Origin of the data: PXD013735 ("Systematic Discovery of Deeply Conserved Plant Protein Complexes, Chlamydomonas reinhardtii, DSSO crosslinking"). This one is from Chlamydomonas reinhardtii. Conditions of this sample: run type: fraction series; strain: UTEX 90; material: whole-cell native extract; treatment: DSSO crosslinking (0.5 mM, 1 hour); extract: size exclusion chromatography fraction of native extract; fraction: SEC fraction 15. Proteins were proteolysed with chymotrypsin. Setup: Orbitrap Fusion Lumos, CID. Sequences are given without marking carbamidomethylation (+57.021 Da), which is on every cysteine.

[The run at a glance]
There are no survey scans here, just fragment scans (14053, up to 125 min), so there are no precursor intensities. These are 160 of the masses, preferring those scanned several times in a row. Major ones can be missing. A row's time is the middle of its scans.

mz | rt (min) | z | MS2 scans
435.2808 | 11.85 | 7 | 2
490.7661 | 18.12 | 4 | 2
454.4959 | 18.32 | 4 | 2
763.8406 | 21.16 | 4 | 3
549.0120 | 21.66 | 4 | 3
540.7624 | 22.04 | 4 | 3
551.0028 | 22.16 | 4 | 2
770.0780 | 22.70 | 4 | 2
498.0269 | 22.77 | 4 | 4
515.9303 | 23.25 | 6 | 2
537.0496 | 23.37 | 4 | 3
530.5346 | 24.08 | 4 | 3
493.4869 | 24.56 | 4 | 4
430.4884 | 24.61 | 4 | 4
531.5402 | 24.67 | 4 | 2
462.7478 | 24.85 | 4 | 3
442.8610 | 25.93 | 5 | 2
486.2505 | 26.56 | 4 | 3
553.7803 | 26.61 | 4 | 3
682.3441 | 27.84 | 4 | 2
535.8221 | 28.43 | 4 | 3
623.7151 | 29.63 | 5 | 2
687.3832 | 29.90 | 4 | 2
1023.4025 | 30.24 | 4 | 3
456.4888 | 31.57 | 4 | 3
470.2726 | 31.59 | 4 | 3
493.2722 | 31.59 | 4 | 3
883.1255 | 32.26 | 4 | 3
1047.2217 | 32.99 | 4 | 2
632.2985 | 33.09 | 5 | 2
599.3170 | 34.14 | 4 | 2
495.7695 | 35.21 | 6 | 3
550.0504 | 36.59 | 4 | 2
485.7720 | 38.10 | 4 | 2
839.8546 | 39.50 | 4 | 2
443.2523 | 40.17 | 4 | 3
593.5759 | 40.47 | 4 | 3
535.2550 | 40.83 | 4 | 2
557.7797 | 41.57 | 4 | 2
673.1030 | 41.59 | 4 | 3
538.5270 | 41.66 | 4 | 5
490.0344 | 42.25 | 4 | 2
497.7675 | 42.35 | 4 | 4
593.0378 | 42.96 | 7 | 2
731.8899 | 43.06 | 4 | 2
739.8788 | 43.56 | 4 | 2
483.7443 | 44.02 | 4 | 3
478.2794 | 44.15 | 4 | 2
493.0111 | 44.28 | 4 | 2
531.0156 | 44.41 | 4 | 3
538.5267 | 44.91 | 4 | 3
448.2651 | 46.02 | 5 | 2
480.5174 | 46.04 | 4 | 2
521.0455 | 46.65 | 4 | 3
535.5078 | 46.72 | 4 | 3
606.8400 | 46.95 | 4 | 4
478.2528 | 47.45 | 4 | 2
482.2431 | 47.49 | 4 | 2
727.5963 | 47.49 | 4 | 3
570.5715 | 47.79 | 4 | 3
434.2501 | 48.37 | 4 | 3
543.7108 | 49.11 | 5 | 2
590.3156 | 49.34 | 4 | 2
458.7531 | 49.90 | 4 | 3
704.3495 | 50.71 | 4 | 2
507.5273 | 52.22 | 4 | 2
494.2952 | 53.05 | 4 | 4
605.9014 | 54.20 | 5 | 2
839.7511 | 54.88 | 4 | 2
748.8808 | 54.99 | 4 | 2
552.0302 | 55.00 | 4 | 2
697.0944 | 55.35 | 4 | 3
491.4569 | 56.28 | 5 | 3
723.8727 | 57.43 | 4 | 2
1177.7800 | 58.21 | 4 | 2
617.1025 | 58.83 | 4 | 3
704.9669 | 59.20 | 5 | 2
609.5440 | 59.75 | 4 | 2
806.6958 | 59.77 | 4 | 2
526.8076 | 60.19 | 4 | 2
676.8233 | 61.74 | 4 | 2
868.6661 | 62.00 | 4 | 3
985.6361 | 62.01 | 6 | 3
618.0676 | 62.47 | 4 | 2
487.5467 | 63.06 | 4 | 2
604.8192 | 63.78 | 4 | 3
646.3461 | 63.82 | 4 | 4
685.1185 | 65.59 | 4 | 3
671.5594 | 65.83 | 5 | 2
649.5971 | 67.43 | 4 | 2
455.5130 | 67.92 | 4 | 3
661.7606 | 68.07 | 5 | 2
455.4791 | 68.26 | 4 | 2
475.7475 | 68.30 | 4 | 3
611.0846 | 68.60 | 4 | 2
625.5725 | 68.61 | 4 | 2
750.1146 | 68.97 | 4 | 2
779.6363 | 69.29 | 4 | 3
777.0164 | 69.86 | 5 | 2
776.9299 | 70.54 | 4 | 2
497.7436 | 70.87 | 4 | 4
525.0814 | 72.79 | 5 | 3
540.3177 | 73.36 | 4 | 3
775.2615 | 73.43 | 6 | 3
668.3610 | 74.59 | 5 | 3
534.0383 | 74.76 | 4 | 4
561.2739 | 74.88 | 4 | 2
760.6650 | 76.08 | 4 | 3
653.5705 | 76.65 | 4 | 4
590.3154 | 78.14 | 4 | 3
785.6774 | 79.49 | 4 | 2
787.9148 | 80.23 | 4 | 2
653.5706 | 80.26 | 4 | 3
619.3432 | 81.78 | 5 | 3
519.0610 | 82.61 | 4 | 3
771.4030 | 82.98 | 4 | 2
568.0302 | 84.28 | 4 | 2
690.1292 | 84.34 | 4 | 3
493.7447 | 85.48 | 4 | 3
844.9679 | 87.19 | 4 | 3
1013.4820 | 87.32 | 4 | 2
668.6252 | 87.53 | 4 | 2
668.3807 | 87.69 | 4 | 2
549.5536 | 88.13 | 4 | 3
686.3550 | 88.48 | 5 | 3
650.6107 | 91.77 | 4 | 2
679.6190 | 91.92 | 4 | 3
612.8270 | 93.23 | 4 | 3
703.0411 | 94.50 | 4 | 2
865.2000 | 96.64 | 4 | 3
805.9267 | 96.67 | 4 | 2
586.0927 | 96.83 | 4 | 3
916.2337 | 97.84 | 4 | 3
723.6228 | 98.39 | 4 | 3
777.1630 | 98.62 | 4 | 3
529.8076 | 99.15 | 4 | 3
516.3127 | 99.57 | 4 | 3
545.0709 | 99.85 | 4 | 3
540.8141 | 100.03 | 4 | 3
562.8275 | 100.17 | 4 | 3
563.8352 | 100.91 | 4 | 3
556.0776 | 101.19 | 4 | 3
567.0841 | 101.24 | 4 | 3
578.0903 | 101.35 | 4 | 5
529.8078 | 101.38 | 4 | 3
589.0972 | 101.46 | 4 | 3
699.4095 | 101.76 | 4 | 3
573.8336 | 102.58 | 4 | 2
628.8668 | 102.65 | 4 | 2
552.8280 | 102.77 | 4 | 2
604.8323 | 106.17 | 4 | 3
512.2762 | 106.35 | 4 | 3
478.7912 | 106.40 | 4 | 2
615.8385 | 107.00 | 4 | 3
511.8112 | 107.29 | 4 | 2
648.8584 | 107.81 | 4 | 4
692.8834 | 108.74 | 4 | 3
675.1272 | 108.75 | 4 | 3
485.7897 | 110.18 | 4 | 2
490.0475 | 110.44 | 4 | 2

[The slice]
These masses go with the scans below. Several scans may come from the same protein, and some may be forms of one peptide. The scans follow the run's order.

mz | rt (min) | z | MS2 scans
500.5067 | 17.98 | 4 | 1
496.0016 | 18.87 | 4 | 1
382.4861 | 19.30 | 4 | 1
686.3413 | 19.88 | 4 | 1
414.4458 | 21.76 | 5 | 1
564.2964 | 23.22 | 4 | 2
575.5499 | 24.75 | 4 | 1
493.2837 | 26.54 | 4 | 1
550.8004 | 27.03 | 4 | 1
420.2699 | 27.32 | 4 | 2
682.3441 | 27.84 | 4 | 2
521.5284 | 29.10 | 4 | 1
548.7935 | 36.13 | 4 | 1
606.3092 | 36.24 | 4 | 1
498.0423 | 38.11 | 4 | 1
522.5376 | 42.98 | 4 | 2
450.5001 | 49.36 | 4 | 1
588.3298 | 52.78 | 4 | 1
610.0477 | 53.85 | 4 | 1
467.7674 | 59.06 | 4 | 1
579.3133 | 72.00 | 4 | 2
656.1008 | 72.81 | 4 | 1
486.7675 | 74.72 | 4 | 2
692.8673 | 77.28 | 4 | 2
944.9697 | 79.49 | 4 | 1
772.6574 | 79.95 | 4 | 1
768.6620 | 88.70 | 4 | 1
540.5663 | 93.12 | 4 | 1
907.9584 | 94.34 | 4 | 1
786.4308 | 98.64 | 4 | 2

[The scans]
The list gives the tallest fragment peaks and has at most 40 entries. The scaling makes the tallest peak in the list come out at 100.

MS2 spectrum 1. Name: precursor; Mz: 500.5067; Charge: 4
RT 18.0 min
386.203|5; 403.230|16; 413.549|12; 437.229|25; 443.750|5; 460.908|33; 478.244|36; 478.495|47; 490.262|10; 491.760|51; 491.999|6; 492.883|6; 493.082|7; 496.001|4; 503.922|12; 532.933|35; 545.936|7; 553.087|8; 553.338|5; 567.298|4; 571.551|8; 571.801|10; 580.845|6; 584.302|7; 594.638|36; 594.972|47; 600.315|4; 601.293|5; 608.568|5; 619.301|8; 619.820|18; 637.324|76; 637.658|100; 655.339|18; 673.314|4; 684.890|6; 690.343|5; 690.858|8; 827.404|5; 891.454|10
Candidate: RQRQDAAAAGAAAAAESGKQA (90%)
Protein: tRNA (guanine-N(7)-)-methyltransferase non-catalytic subunit (CHLRE_08g374800v5, A0A2K3DHL4)
Fragment ions:
  386.203 y4-NH3
  403.230 y4
  413.549 b13+++
  437.229 b14+++
  460.908 b15+++
  490.262 y5
  496.001 precursor-H2O++++
  503.922 b16+++
  532.933 b17+++
  584.302 b12++
  594.638 b19+++
  594.972 b19+++ iso1
  601.293 y6-H2O
  619.301 y6
  619.820 b13++
  637.324 b20+++
  637.658 b20+++ iso1
  655.339 b14++
  673.314 y7-NH3
  690.343 y7
  690.858 b15++
  827.404 b18++
  891.454 b19++

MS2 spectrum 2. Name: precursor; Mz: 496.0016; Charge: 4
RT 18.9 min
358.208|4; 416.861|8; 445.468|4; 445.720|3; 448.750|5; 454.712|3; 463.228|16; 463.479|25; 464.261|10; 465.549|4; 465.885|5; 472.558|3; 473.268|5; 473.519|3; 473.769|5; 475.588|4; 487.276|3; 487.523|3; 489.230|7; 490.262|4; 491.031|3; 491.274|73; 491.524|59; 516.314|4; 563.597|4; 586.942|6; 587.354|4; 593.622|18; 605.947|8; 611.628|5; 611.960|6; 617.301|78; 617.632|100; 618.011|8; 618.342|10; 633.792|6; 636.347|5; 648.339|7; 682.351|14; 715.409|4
Candidate: GHAGARSGGDLESAQAKNAAL (90%)
Protein: ATP citrate synthase (CHLRE_02g088600v5, A0A2K3E135)
Fragment ions:
  358.208 y7++
  465.549 b15+++
  465.885 b15+++ iso1
  489.230 b16+++
  516.314 y5
  587.354 y6
  593.622 b19+++
  617.301 b20+++
  617.632 b20+++ iso1
  633.792 b14++
  715.409 y7

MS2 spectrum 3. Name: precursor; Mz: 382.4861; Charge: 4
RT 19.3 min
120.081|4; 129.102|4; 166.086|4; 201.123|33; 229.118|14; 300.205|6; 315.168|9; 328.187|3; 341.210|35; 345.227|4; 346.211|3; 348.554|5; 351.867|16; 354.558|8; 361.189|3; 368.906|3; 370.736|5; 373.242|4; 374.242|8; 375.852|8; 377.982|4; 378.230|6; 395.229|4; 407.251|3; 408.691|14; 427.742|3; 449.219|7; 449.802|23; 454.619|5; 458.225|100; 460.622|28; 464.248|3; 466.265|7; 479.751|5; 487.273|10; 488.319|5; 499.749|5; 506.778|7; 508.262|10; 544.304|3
Candidate: FKRKLPKYATKF (99%)
Protein: ATP citrate synthase (CHLRE_02g088600v5, A0A2K3E135)
Fragment ions:
  120.081 immonium F
  166.086 y1
  300.205 b7+++
  315.168 y5++
  354.558 b8+++
  377.982 precursor-H2O++++
  378.230 precursor-NH3++++
  395.229 y3
  427.742 y7++
  449.802 b7++
  454.619 b11+++
  460.622 y11+++
  464.248 int. KYAT
  466.265 y4

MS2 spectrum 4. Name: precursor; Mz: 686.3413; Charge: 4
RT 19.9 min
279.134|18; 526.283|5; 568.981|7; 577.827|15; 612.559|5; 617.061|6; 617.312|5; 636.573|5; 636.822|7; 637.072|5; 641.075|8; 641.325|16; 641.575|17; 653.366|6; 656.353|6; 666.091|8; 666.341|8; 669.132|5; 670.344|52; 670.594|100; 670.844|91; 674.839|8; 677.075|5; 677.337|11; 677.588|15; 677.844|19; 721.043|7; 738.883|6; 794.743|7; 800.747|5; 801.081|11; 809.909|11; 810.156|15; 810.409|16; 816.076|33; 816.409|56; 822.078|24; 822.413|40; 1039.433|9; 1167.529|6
Candidate: SGRETISRVTGGM[+15.9949]KVKADRDESSPY (90%)
Protein: Small ribosomal subunit protein uS11 (RPS14, P46295)
Fragment ions:
  279.134 y2
  670.344 precursor-CH4SO++++
  670.594 precursor-CH4SO++++ iso1
  670.844 precursor-CH4SO++++ iso2
  674.839 b13++
  721.043 b20+++
  738.883 b14++
  822.078 b23+++
  822.413 b23+++ iso1
  1039.433 y9
  1167.529 y10

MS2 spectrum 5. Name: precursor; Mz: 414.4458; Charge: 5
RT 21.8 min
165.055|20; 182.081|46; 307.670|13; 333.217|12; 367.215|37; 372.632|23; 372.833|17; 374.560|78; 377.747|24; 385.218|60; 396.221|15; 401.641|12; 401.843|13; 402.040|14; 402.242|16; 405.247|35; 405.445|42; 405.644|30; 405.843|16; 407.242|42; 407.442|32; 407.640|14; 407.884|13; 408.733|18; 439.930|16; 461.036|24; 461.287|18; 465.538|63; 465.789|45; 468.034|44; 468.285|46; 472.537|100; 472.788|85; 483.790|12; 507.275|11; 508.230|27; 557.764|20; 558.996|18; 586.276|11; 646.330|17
Candidate: HTKSNAVRIVKTPGGKLVY (60%)
Protein: Uncharacterized protein (CHLRE_16g661050v5, A8J8P4), if the peptide is right
Fragment ions:
  182.081 y1
  367.215 b3
  408.733 y8-H2O++
  472.788 y9-H2O++
  558.996 b16+++

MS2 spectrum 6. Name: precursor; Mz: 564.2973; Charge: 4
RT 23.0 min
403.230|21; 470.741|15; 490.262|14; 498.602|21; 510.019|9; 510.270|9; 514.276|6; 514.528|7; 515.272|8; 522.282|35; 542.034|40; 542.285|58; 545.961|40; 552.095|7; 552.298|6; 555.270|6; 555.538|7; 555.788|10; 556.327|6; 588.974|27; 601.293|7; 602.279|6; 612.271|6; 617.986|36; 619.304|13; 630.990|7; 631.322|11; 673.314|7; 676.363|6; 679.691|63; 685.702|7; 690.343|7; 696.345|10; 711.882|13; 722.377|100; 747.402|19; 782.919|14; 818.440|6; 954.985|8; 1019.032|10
Against scan 1, the neutral mass is about 255.16 Da heavier. The peaks in common include scan 1's y4, y5, y6 and y7. Shifted by that mass, divided by the ion's charge: that scan's b12++ to 711.882 (b15++ here), b13++ to 747.402 (b16++ here), b13+++ to 498.602 (b16+++ here), b14++ to 782.919 (b17++ here), b14+++ to 522.282 (b17+++ here).
Candidate: AALRQRQDAAAAGAAAAAESGKQA (90%)
Protein: tRNA (guanine-N(7)-)-methyltransferase non-catalytic subunit (CHLRE_08g374800v5, A0A2K3DHL4)
Fragment ions:
  403.230 y4
  490.262 y5
  498.602 b16+++
  522.282 b17+++
  545.961 b18+++
  588.974 b19+++
  601.293 y6-H2O
  602.279 y6-NH3
  617.986 b20+++
  619.304 y6
  673.314 y7-NH3
  676.363 b14++
  679.691 b22+++
  690.343 y7
  711.882 b15++
  722.377 b23+++
  747.402 b16++
  782.919 b17++
  818.440 b18++
  954.985 b21++
  1019.032 b22++

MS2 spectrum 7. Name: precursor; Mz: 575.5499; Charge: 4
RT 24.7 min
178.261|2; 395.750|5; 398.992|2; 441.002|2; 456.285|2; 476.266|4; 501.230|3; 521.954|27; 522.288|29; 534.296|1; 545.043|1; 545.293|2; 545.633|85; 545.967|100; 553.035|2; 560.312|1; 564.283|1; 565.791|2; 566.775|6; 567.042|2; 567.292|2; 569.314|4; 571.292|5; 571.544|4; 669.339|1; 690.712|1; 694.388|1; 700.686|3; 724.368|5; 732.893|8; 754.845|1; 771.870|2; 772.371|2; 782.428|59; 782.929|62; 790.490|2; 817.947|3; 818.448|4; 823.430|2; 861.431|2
Candidate: KAGAIHGDISQQQRTDAVEKF (90%)
Protein: RNA helicase (CHLRE_12g539100v5, A0A2K3D5D3)
Fragment ions:
  522.288 y4
  571.292 precursor-NH3++++
  571.544 precursor-NH3++++ iso1
  669.339 b19+++
  700.686 y19+++
  724.368 y20+++
  861.431 y15++

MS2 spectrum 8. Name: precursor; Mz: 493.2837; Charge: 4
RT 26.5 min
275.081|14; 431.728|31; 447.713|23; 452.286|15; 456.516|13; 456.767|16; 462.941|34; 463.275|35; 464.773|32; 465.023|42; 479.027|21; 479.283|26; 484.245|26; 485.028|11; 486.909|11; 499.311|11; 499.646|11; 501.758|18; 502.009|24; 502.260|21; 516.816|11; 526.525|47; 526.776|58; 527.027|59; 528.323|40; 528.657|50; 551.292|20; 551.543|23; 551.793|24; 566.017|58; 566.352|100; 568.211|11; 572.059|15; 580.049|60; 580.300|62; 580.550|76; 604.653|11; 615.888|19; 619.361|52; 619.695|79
Candidate: GGCLSHKVVKERIIRAF (90%)
Protein: Uncharacterized protein (CHLRE_16g661050v5, A8J8P4)
Fragment ions:
  275.081 b3
  464.773 y15++++
  465.023 y15++++ iso1
  479.027 y16++++
  479.283 y16++++ iso1
  499.311 y12+++
  499.646 y12+++ iso1
  516.816 y8++
  528.323 y13+++
  528.657 y13+++ iso1
  566.017 y14+++
  566.352 y9++
  615.888 y10++
  619.361 y15+++
  619.695 y15+++ iso1

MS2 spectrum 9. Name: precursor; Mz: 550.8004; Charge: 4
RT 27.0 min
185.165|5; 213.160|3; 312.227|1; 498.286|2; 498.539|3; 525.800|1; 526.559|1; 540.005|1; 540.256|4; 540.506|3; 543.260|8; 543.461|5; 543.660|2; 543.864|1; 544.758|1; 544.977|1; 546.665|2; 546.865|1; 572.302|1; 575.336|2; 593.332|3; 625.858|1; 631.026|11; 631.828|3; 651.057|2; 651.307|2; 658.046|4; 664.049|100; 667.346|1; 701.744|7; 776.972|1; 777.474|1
Candidate: RVVAAALGEAGADADPKAAKRY (60%); else QGRFAGLRLLPGGGAAAGPVGFM (5%)
The evidence is split between these peptides.
Protein: Ketoreductase domain-containing protein (CHLRE_10g442200v5, A8II92), if the peptide is right
Fragment ions (top candidate):
  498.286 b11++
  631.828 y12++
  667.346 y13++

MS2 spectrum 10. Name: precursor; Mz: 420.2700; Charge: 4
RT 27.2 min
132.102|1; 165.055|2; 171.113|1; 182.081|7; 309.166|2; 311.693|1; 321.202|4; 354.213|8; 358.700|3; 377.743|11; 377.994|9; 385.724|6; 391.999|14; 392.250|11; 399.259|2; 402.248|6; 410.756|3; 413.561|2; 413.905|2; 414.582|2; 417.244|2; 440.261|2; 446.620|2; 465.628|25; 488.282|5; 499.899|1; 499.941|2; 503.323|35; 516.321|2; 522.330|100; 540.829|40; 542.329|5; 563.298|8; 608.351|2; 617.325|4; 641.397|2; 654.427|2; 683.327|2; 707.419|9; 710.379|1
Candidate: IGLGGKILPRRQTRL (80%)
Protein: Small ribosomal subunit protein bS18c (rps18, O20032), if the peptide is right
Fragment ions:
  132.102 y1
  171.113 b2
  377.743 y13++++
  377.994 y13++++ iso1
  391.999 y14++++
  392.250 y14++++ iso1
  446.620 y11+++
  465.628 y12+++
  516.321 b14+++
  522.330 y14+++

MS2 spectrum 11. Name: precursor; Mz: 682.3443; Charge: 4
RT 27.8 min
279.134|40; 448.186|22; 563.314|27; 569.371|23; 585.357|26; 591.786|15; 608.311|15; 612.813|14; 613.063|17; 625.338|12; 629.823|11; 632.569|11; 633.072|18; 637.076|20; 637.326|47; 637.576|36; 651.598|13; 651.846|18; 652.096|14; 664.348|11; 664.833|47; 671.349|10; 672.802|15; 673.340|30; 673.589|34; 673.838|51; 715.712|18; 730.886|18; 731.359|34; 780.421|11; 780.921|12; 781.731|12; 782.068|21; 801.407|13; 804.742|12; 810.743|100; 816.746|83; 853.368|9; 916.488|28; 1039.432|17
Against scan 4, the neutral mass is about 15.99 Da lighter. The peaks in common include scan 4's y2 and y9. Shifted by that mass, divided by the ion's charge: scan 4's b14++ to 730.886, b20+++ to 715.712, b23+++ to 816.746.
Candidate: SGRETISRVTGGMKVKADRDESSPY (90%)
Protein: Small ribosomal subunit protein uS11 (RPS14, P46295)
Fragment ions:
  279.134 y2
  563.314 b16+++
  625.338 b18+++
  715.712 b20+++
  730.886 b14++
  780.421 b15++
  780.921 b15++ iso1
  816.746 b23+++
  853.368 y7
  1039.432 y9

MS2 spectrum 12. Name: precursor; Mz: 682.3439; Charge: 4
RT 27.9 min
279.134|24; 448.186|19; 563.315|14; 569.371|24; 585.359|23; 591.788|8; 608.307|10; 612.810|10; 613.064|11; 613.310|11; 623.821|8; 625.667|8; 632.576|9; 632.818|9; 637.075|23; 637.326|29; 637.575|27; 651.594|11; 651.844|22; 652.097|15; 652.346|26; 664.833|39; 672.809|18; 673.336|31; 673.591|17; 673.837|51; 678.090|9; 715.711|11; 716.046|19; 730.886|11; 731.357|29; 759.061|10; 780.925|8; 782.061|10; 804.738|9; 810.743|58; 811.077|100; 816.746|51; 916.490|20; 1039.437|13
Same precursor as scan 11 and at about the same time. Recurring here: that scan's b14++, b16+++, b20+++, b23+++, y2 and y9.
Candidate: SGRETISRVTGGMKVKADRDESSPY (60%)
Protein: Small ribosomal subunit protein uS11 (RPS14, P46295), if the peptide is right
Fragment ions:
  279.134 y2
  563.315 b16+++
  678.090 precursor-NH3++++
  715.711 b20+++
  716.046 b20+++ iso1
  730.886 b14++
  816.746 b23+++
  1039.437 y9

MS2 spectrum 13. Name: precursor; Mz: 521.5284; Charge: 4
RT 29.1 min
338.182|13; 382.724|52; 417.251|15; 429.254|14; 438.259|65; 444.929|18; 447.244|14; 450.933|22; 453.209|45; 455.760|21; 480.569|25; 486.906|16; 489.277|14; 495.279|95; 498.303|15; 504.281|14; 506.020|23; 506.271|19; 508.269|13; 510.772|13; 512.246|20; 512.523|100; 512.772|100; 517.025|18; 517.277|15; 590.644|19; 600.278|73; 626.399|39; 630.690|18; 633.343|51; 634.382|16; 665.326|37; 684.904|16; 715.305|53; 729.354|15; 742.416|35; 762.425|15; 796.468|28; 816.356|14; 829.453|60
Candidate: GQKLAKQAAKAATTDFDRY (99%)
Protein: Large ribosomal subunit protein eL14 domain-containing protein (CHLRE_17g701200v5, A8IQE3)
Fragment ions:
  338.182 y2
  453.209 y3
  495.279 b15+++
  498.303 b5
  517.025 precursor-H2O++++
  517.277 precursor-NH3++++
  590.644 y16+++
  600.278 y4
  626.399 b6
  633.343 y17+++
  634.382 b13++
  665.326 y12++
  684.904 b14++
  715.305 y5
  729.354 y13++
  742.416 b15++
  816.356 y6

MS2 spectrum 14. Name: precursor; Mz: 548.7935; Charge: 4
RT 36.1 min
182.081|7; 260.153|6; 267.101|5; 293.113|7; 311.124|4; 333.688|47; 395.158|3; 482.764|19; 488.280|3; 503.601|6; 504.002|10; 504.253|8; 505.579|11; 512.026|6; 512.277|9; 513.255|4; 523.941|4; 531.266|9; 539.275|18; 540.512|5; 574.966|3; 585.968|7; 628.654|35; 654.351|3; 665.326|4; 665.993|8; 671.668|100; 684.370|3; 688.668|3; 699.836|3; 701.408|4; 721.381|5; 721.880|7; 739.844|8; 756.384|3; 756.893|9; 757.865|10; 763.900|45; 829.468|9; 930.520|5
Candidate: IRAEVDRVSGQLSDSRTRF (60%)
Protein: Splicing factor 3B subunit 3 (CHLRE_08g372800v5, A0A2K3DHC5), if the peptide is right
Fragment ions:
  333.688 y5++
  503.601 y13+++
  574.966 y15+++
  654.351 b12-NH3++
  684.370 b6
  763.900 b14++

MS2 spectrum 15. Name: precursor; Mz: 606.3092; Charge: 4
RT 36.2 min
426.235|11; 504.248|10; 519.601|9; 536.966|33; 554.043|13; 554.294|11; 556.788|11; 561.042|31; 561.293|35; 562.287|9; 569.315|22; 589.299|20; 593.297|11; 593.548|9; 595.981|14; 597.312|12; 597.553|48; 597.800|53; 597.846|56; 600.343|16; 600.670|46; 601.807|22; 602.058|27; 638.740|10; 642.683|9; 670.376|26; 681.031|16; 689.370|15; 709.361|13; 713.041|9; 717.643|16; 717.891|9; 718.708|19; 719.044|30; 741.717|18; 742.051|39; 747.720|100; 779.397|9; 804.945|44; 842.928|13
Candidate: ELARTQVKAETEAEQKINNSY (85%)
Protein: GrpE protein homolog (CGE1, Q945T1)
Fragment ions:
  519.601 b14+++
  554.294 b5-NH3
  562.287 b15+++
  601.807 precursor-H2O++++
  602.058 precursor-NH3++++
  642.683 b17+++
  718.708 b19+++
  719.044 b19+++ iso1
  747.720 b20+++
  842.928 b15++

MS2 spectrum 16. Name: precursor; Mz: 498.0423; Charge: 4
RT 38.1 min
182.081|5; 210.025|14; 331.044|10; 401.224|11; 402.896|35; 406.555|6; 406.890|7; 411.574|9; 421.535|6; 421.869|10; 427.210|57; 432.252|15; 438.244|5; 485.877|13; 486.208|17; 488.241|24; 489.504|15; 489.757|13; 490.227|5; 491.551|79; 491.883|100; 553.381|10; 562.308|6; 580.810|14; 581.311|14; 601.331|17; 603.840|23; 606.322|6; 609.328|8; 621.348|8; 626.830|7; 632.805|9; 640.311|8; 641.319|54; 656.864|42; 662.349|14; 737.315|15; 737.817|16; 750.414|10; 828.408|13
Candidate: RVIAIIAEGVPEKDTKHL (60%)
Protein: ATP citrate synthase (CHLRE_02g088600v5, A0A2K3E135), if the peptide is right
Fragment ions:
  553.381 b5
  562.308 y10++
  626.830 y11++
  662.349 y12++

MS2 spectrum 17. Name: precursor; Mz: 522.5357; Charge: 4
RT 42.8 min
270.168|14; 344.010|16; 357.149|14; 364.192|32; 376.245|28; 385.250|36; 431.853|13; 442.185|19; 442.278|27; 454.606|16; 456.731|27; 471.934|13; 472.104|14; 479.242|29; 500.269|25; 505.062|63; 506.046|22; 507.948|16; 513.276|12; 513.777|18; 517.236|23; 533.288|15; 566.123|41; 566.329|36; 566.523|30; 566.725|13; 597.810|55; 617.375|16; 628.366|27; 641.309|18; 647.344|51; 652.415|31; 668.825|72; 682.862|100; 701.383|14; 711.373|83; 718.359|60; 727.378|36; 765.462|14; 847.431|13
Candidate: RTIAPIVGRTPAQCLDRY (90%)
Protein: Uncharacterized protein (CHLRE_03g197350v5, A0A2K3DYR4)
Fragment ions:
  270.168 b5++
  376.245 b7++
  442.278 b4
  454.606 b13+++
  479.242 y12+++
  507.948 b14+++
  617.375 b12++
  652.415 b6
  668.825 y11++
  718.359 y12++

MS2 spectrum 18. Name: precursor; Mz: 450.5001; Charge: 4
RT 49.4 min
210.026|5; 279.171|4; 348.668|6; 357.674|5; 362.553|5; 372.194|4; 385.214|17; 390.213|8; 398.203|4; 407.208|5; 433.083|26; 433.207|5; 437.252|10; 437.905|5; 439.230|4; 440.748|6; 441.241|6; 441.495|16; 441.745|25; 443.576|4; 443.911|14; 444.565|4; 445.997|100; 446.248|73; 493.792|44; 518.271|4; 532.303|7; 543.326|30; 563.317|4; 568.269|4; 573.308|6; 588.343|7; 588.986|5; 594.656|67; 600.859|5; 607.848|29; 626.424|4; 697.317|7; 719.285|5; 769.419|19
Candidate: QKQAEEVLKQVQGKW (99%)
Protein: Cyanobacterial aminoacyl-tRNA synthetase CAAD domain-containing protein (CHLRE_10g433950v5, A8IAW5)
Fragment ions:
  348.668 b6-H2O++
  357.674 b6++
  362.553 y9+++
  390.213 y3
  398.203 b7-H2O++
  407.208 b7++
  437.252 y7++
  439.230 b4-NH3
  445.997 precursor-H2O++++
  446.248 precursor-NH3++++
  493.792 y8++
  518.271 y4
  532.303 b14+++
  543.326 y9++
  568.269 b5-NH3
  607.848 y10++
  697.317 b6-NH3

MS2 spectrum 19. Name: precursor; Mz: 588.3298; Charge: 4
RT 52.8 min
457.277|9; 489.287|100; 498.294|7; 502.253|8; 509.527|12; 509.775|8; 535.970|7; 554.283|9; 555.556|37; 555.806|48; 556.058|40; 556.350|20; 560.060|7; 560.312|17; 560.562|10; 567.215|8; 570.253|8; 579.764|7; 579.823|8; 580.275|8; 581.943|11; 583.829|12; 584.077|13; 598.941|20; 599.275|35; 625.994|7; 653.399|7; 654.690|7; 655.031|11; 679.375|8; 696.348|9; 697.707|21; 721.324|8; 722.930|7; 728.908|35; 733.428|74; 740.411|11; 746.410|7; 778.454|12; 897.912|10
Candidate: RYFGTAVGKARQAAKNEIEKL (90%)
Protein: Proteasome subunit alpha type-3 (CHLRE_14g619550v5, A8HP17)
Fragment ions:
  535.970 b15+++
  583.829 precursor-H2O++++
  584.077 precursor-NH3++++
  654.690 b18+++
  696.348 b6
  697.707 b19+++
  740.411 b20+++
  778.454 y14++

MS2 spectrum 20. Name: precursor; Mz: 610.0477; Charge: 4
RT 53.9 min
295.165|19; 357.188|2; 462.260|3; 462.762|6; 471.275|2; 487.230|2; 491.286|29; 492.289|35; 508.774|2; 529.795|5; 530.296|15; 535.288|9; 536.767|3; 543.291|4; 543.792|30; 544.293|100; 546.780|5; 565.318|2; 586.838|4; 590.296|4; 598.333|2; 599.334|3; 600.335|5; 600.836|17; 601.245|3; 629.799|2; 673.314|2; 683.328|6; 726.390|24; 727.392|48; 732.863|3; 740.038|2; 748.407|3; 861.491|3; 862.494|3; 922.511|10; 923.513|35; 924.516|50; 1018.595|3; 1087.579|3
Candidate: DTDVDRSAIVDASGREINSNRF (60%)
Protein: phosphoglucomutase (alpha-D-glucose-1,6-bisphosphate-dependent) (CHLRE_03g144707v5, A0A2K3DV69), if the peptide is right
Fragment ions:
  487.230 b9++
  536.767 b10++
  546.780 y9++
  590.296 y10++
  629.799 b12++
  673.314 b13++
  683.328 y12++
  732.863 y13++

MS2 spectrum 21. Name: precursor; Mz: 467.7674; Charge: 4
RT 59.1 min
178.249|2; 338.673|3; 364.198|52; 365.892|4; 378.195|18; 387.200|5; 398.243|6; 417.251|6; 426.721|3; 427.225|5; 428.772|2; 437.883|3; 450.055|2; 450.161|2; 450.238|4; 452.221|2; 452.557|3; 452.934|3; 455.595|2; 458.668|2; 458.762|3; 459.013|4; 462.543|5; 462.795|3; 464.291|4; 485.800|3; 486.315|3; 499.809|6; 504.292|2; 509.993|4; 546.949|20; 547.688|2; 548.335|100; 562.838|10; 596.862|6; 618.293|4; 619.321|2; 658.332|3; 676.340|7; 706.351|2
Candidate: RFLSDGPPAAVREARLL (90%)
Protein: UDP-glucose:glycoprotein glucosyltransferase (CHLRE_05g233303v5, A0A2K3DRT8)
Fragment ions:
  338.673 b6++
  365.892 y10+++
  378.195 b7-H2O++
  387.200 b7++
  398.243 y11+++
  417.251 y12+++
  426.721 b8-H2O++
  428.772 y7++
  455.595 y13+++
  464.291 y8++
  499.809 y9++
  504.292 b4
  548.335 y10++
  596.862 y11++
  619.321 b5
  658.332 b6-H2O
  676.340 b6

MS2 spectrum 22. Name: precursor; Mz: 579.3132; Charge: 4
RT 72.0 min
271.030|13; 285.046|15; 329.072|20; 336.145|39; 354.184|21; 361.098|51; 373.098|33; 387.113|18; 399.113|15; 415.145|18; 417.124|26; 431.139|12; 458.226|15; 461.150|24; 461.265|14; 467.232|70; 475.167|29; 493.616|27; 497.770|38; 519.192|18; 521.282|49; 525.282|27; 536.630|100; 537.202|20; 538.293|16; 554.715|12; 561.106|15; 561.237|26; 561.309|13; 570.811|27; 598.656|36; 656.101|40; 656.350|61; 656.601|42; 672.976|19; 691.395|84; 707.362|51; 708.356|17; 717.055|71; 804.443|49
Candidate: ADNEKLRKIAELPEWARGAF (90%)
Protein: Uncharacterized protein (CHLRE_17g744147v5, A0A2K3CS00)
Fragment ions:
  354.184 y6++
  458.226 y8-H2O++
  461.265 b12+++
  467.232 y8++
  493.616 b13+++
  521.282 y5
  536.630 b14+++
  598.656 b15+++
  691.395 b12++
  707.362 y6
  717.055 b19+++
  804.443 b14++

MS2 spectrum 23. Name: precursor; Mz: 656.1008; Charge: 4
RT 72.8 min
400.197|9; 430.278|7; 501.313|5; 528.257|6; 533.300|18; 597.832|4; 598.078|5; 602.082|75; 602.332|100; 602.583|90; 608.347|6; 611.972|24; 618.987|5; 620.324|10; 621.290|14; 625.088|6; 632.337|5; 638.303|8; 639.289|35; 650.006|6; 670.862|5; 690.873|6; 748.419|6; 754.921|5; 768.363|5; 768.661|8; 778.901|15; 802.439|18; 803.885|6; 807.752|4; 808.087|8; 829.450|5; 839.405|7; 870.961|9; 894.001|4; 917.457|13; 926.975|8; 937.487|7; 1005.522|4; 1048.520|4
Candidate: TDPAERESVKKSIDAFVKSVTGEK (90%)
Protein: Cyanobacterial aminoacyl-tRNA synthetase CAAD domain-containing protein (CHLRE_10g433950v5, A8IAW5)
Fragment ions:
  602.082 y22++++
  602.332 y22++++ iso1
  602.583 y22++++ iso2
  608.347 y17+++
  620.324 y6
  690.873 y13++
  748.419 y7
  754.921 y14++
  778.901 b14++
  802.439 y22+++
  937.487 b17++

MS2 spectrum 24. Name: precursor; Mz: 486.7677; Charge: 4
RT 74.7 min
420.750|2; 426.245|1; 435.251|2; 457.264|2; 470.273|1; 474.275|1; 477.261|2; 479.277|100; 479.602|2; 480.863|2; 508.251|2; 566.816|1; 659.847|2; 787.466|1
Candidate: ARIDAVDANAIRAVADRF (60%)
Protein: mitochondrial processing peptidase (CHLRE_12g523850v5, A8J5P7), if the peptide is right
Fragment ions:
  474.275 y8++
  479.602 b14+++
  508.251 y4
  566.816 y10++
  659.847 y12++

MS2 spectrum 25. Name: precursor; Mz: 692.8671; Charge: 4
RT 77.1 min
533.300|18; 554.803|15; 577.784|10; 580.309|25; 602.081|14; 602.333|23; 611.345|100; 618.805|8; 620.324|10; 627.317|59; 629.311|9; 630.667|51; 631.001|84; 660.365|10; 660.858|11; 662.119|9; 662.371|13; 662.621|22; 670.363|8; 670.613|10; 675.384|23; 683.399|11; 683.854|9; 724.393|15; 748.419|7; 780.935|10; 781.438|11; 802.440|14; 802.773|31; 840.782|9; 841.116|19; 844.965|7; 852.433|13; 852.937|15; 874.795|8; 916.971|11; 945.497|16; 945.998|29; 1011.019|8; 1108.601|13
Compared with scan 23, the neutral mass is about 147.07 Da heavier. Recurring here: scan 23's y6, y7, y22+++ and y22++++. Moved by the same mass, divided by the ion's charge: scan 23's b14++ to 852.433 (b15++ here), b17++ to 1011.019 (b18++ here).
Candidate: FTDPAERESVKKSIDAFVKSVTGEK (90%)
Protein: Cyanobacterial aminoacyl-tRNA synthetase CAAD domain-containing protein (CHLRE_10g433950v5, A8IAW5)
Fragment ions:
  602.081 y22++++
  602.333 y22++++ iso1
  620.324 y6
  748.419 y7
  802.440 y22+++
  802.773 y22+++ iso1
  840.782 y23+++
  841.116 y23+++ iso1
  852.433 b15++
  852.937 b15++ iso1
  1011.019 b18++

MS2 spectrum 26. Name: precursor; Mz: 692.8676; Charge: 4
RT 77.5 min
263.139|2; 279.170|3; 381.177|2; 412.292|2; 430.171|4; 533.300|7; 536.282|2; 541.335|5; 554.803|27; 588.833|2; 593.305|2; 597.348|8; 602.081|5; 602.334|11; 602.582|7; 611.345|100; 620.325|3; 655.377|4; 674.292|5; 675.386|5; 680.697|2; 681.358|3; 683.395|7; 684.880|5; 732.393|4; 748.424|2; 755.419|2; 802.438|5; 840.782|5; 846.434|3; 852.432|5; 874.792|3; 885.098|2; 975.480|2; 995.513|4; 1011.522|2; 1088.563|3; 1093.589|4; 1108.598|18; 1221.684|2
The same precursor as scan 25 and at about the same time. Shared peaks include that scan's b15++, y6, y7, y22+++, y22++++ and y23+++.
Candidate: FTDPAERESVKKSIDAFVKSVTGEK (90%)
Protein: Cyanobacterial aminoacyl-tRNA synthetase CAAD domain-containing protein (CHLRE_10g433950v5, A8IAW5)
Fragment ions:
  533.300 y5
  602.081 y22++++
  602.334 y22++++ iso1
  602.582 y22++++ iso2
  620.325 y6
  748.424 y7
  802.438 y22+++
  840.782 y23+++
  852.432 b15++
  874.792 b24+++

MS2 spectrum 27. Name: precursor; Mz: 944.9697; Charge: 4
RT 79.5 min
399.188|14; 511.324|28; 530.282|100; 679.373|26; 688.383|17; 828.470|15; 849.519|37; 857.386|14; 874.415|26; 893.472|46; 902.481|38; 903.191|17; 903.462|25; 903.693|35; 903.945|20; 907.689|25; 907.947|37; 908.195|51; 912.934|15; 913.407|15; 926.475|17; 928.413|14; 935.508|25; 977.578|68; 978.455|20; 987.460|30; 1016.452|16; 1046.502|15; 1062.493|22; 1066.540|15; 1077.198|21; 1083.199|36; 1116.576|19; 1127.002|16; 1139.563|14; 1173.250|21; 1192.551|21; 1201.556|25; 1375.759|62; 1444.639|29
Candidate: AVVIQPAGLQPATEPTTEPTTEPATTETANTEPATEL (60%)
Protein: CBM20 domain-containing protein (CHLRE_10g450500v5, A0A2K3DB45), if the peptide is right
Fragment ions:
  399.188 int. PATE
  511.324 b5
  530.282 y5
  849.519 b9
  857.386 y8-NH3
  874.415 y8
  977.578 b10
  1046.502 y10
  1375.759 b14

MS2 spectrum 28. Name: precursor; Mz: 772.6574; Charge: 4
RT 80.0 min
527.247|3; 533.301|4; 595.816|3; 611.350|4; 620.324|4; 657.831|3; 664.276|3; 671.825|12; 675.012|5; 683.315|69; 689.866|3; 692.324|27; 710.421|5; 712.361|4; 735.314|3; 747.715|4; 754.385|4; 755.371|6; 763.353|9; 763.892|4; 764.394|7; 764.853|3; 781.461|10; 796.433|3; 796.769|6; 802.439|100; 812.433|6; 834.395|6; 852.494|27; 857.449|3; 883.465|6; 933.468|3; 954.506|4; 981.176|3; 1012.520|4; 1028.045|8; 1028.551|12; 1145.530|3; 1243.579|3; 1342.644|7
Relative to scan 26, the neutral mass is about 319.16 Da heavier. The peaks in common include that scan's y6 and y22+++. Shifted by that mass, divided by the ion's charge: that scan's b24+++ to 981.176 (b26+++ here).
Candidate: RYFTDPAERESVKKSIDAFVKSVTGEK (90%)
Protein: Cyanobacterial aminoacyl-tRNA synthetase CAAD domain-containing protein (CHLRE_10g433950v5, A8IAW5)
Fragment ions:
  620.324 y6
  675.012 b17+++
  683.315 b5
  747.715 b19+++
  802.439 y22+++
  954.506 b16++
  981.176 b26+++

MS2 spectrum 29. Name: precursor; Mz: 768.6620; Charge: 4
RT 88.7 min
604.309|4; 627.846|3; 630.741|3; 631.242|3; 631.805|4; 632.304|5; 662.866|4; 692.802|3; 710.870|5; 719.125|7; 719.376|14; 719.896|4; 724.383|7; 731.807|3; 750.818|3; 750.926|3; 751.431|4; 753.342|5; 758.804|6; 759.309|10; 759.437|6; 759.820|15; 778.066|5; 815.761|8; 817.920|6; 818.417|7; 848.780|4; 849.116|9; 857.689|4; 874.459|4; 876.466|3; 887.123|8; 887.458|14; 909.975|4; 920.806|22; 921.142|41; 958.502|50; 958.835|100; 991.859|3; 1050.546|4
Candidate: VVITDVIDQNRALVDFPEQERRVVNF (90%)
Protein: Large ribosomal subunit protein eL14 domain-containing protein (CHLRE_17g701200v5, A8IQE3)
Fragment ions:
  662.866 b12++
  710.870 y11++
  719.125 y24++++
  719.376 y24++++ iso1
  778.066 y19+++
  815.761 y20+++
  817.920 y13++
  818.417 y13++ iso1
  848.780 y21+++
  849.116 y21+++ iso1
  874.459 y14++
  887.123 y22+++
  887.458 y22+++ iso1
  909.975 y15++
  920.806 y23+++
  921.142 y23+++ iso1
  958.502 y24+++
  958.835 y24+++ iso1

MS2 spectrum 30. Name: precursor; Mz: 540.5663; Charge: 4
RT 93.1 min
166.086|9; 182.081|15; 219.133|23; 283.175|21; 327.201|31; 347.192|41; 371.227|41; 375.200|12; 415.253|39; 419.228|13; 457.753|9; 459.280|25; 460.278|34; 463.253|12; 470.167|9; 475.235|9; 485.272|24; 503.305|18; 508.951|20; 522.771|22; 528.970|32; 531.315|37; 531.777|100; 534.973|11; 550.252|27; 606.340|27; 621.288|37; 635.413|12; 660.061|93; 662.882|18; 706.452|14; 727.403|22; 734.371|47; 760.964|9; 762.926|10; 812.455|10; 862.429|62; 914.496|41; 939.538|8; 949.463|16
Candidate: KLNELSAREAVIEAVKILY (90%)
Protein: Proteasome subunit alpha type-3 (CHLRE_14g619550v5, A8HP17)
Fragment ions:
  182.081 y1
  485.272 b4
  508.951 b14+++
  606.340 b11++
  635.413 y5
  660.061 b18+++
  662.882 b12++
  706.452 y6
  727.403 b13++
  762.926 b14++
  812.455 b15++

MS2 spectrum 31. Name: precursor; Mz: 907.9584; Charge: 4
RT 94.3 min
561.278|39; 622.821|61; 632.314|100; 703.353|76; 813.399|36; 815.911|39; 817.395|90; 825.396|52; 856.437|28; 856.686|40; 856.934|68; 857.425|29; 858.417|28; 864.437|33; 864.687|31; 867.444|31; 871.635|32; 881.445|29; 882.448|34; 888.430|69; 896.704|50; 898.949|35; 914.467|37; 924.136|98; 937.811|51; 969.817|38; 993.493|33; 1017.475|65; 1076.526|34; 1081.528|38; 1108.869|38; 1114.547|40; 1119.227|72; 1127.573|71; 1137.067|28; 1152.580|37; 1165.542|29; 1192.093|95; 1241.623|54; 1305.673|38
Candidate: TAVLDELDQLGSEGARRVEVDEVKEANAAAREW picked at isotope +2 (90%)
Protein: Cyclin-like domain-containing protein (CHLRE_14g632783v5, A0A2K3CYT7)
Fragment ions:
  561.278 y4
  622.821 y11++
  632.314 y5
  703.353 y6
  817.395 y7
  857.425 b8
  864.437 y31++++
  864.687 y31++++ iso1
  881.445 y24+++
  888.430 y8
  924.136 y25+++
  1017.475 y9
  1081.528 y29+++
  1119.227 y30+++
  1127.573 b21++
  1192.093 b22++
  1241.623 b23++
  1305.673 b24++

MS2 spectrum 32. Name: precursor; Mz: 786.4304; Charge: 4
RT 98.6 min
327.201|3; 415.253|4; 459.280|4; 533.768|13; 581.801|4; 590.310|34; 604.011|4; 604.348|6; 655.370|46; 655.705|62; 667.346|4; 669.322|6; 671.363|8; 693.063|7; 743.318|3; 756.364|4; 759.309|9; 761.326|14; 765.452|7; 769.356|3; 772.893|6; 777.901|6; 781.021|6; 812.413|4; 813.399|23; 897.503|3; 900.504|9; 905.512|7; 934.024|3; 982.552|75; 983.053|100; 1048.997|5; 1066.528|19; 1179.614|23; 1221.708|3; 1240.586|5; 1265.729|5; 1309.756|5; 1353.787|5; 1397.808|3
Candidate: SNGGLGGPAAGAGVLPGPPSGPITGAALGELVRKF (60%)
Protein: phosphoglucomutase (alpha-D-glucose-1,6-bisphosphate-dependent) (CHLRE_03g144707v5, A0A2K3DV69), if the peptide is right
Fragment ions:
  604.011 y18+++
  604.348 y18+++ iso1
  655.370 y20+++
  655.705 y20+++ iso1
  693.063 y21+++
  905.512 y18++
  934.024 y19++
  982.552 y20++
  983.053 y20++ iso1
  1066.528 b14
  1179.614 b15

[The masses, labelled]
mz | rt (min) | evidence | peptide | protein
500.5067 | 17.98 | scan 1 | RQRQDAAAAGAAAAAESGKQA | tRNA (guanine-N(7)-)-methyltransferase non-catalytic subunit (A0A2K3DHL4)
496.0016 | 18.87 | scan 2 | GHAGARSGGDLESAQAKNAAL | ATP citrate synthase (A0A2K3E135)
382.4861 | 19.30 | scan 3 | FKRKLPKYATKF | ATP citrate synthase (A0A2K3E135)
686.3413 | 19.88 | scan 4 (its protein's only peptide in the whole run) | SGRETISRVTGGM[+15.9949]KVKADRDESSPY | RPS14 (rests on one peptide)
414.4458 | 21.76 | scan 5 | HTKSNAVRIVKTPGGKLVY (uncertain) | Uncharacterized protein (A8J8P4), if the peptide is right
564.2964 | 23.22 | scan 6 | AALRQRQDAAAAGAAAAAESGKQA | tRNA (guanine-N(7)-)-methyltransferase non-catalytic subunit (A0A2K3DHL4)
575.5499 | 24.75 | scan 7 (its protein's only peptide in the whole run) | KAGAIHGDISQQQRTDAVEKF | RNA helicase (A0A2K3D5D3) (rests on one peptide)
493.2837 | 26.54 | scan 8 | GGCLSHKVVKERIIRAF | Uncharacterized protein (A8J8P4)
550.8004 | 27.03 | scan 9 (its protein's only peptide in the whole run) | RVVAAALGEAGADADPKAAKRY (uncertain) | Ketoreductase domain-containing protein (A8II92), if the peptide is right (rests on one peptide)
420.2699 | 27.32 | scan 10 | IGLGGKILPRRQTRL (uncertain) | rps18, if the peptide is right
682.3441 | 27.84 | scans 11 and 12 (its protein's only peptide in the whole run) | SGRETISRVTGGMKVKADRDESSPY | RPS14 (rests on one peptide)
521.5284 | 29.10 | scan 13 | GQKLAKQAAKAATTDFDRY | Large ribosomal subunit protein eL14 domain-containing protein (A8IQE3)
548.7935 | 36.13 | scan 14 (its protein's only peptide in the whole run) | IRAEVDRVSGQLSDSRTRF (uncertain) | Splicing factor 3B subunit 3 (A0A2K3DHC5), if the peptide is right (rests on one peptide)
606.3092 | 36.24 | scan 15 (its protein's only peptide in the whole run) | ELARTQVKAETEAEQKINNSY | CGE1 (rests on one peptide)
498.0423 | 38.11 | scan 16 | RVIAIIAEGVPEKDTKHL (uncertain) | ATP citrate synthase (A0A2K3E135), if the peptide is right
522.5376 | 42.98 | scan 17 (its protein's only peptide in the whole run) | RTIAPIVGRTPAQCLDRY | Uncharacterized protein (A0A2K3DYR4) (rests on one peptide)
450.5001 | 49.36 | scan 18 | QKQAEEVLKQVQGKW | Cyanobacterial aminoacyl-tRNA synthetase CAAD domain-containing protein (A8IAW5)
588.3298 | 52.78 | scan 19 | RYFGTAVGKARQAAKNEIEKL | Proteasome subunit alpha type-3 (A8HP17)
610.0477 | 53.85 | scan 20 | DTDVDRSAIVDASGREINSNRF (uncertain) | phosphoglucomutase (alpha-D-glucose-1,6-bisphosphate-dependent) (A0A2K3DV69), if the peptide is right
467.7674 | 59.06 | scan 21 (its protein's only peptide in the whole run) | RFLSDGPPAAVREARLL | UDP-glucose:glycoprotein glucosyltransferase (A0A2K3DRT8) (rests on one peptide)
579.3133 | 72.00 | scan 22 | ADNEKLRKIAELPEWARGAF | Uncharacterized protein (A0A2K3CS00)
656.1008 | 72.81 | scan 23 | TDPAERESVKKSIDAFVKSVTGEK | Cyanobacterial aminoacyl-tRNA synthetase CAAD domain-containing protein (A8IAW5)
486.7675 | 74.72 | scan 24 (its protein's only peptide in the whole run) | ARIDAVDANAIRAVADRF (uncertain) | mitochondrial processing peptidase (A8J5P7), if the peptide is right (rests on one peptide)
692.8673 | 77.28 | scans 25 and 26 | FTDPAERESVKKSIDAFVKSVTGEK | Cyanobacterial aminoacyl-tRNA synthetase CAAD domain-containing protein (A8IAW5)
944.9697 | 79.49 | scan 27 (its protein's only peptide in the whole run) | AVVIQPAGLQPATEPTTEPTTEPATTETANTEPATEL (uncertain) | CBM20 domain-containing protein (A0A2K3DB45), if the peptide is right (rests on one peptide)
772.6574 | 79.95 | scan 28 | RYFTDPAERESVKKSIDAFVKSVTGEK | Cyanobacterial aminoacyl-tRNA synthetase CAAD domain-containing protein (A8IAW5)
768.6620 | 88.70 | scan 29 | VVITDVIDQNRALVDFPEQERRVVNF | Large ribosomal subunit protein eL14 domain-containing protein (A8IQE3)
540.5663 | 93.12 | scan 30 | KLNELSAREAVIEAVKILY | Proteasome subunit alpha type-3 (A8HP17)
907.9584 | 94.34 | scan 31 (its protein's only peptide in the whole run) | TAVLDELDQLGSEGARRVEVDEVKEANAAAREW picked at isotope +2 | Cyclin-like domain-containing protein (A0A2K3CYT7) (rests on one peptide)
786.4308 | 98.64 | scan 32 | SNGGLGGPAAGAGVLPGPPSGPITGAALGELVRKF (uncertain) | phosphoglucomutase (alpha-D-glucose-1,6-bisphosphate-dependent) (A0A2K3DV69), if the peptide is right

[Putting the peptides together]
- Scans 1 and 6: 2 peptides of tRNA (guanine-N(7)-)-methyltransferase non-catalytic subunit (CHLRE_08g374800v5, A0A2K3DHL4). These scans cover residues 599-622 of its 622 residues.
- Scans 2 and 3: 2 peptides of ATP citrate synthase (CHLRE_02g088600v5, A0A2K3E135). These scans cover residues 272-292 and 391-402 of its 608 residues. Scan 16 may belong here too.
- Scans 13 and 29: 2 peptides of Large ribosomal subunit protein eL14 domain-containing protein (CHLRE_17g701200v5, A8IQE3). These scans cover residues 25-50 and 90-108 of its 137 residues.
- Scans 18, 23, 25, 26 and 28: 4 peptides of Cyanobacterial aminoacyl-tRNA synthetase CAAD domain-containing protein (CHLRE_10g433950v5, A8IAW5). These scans cover residues 55-69 and 125-151 of its 151 residues.
- Scans 19 and 30: 2 peptides of Proteasome subunit alpha type-3 (CHLRE_14g619550v5, A8HP17). These scans cover residues 159-198 of its 249 residues.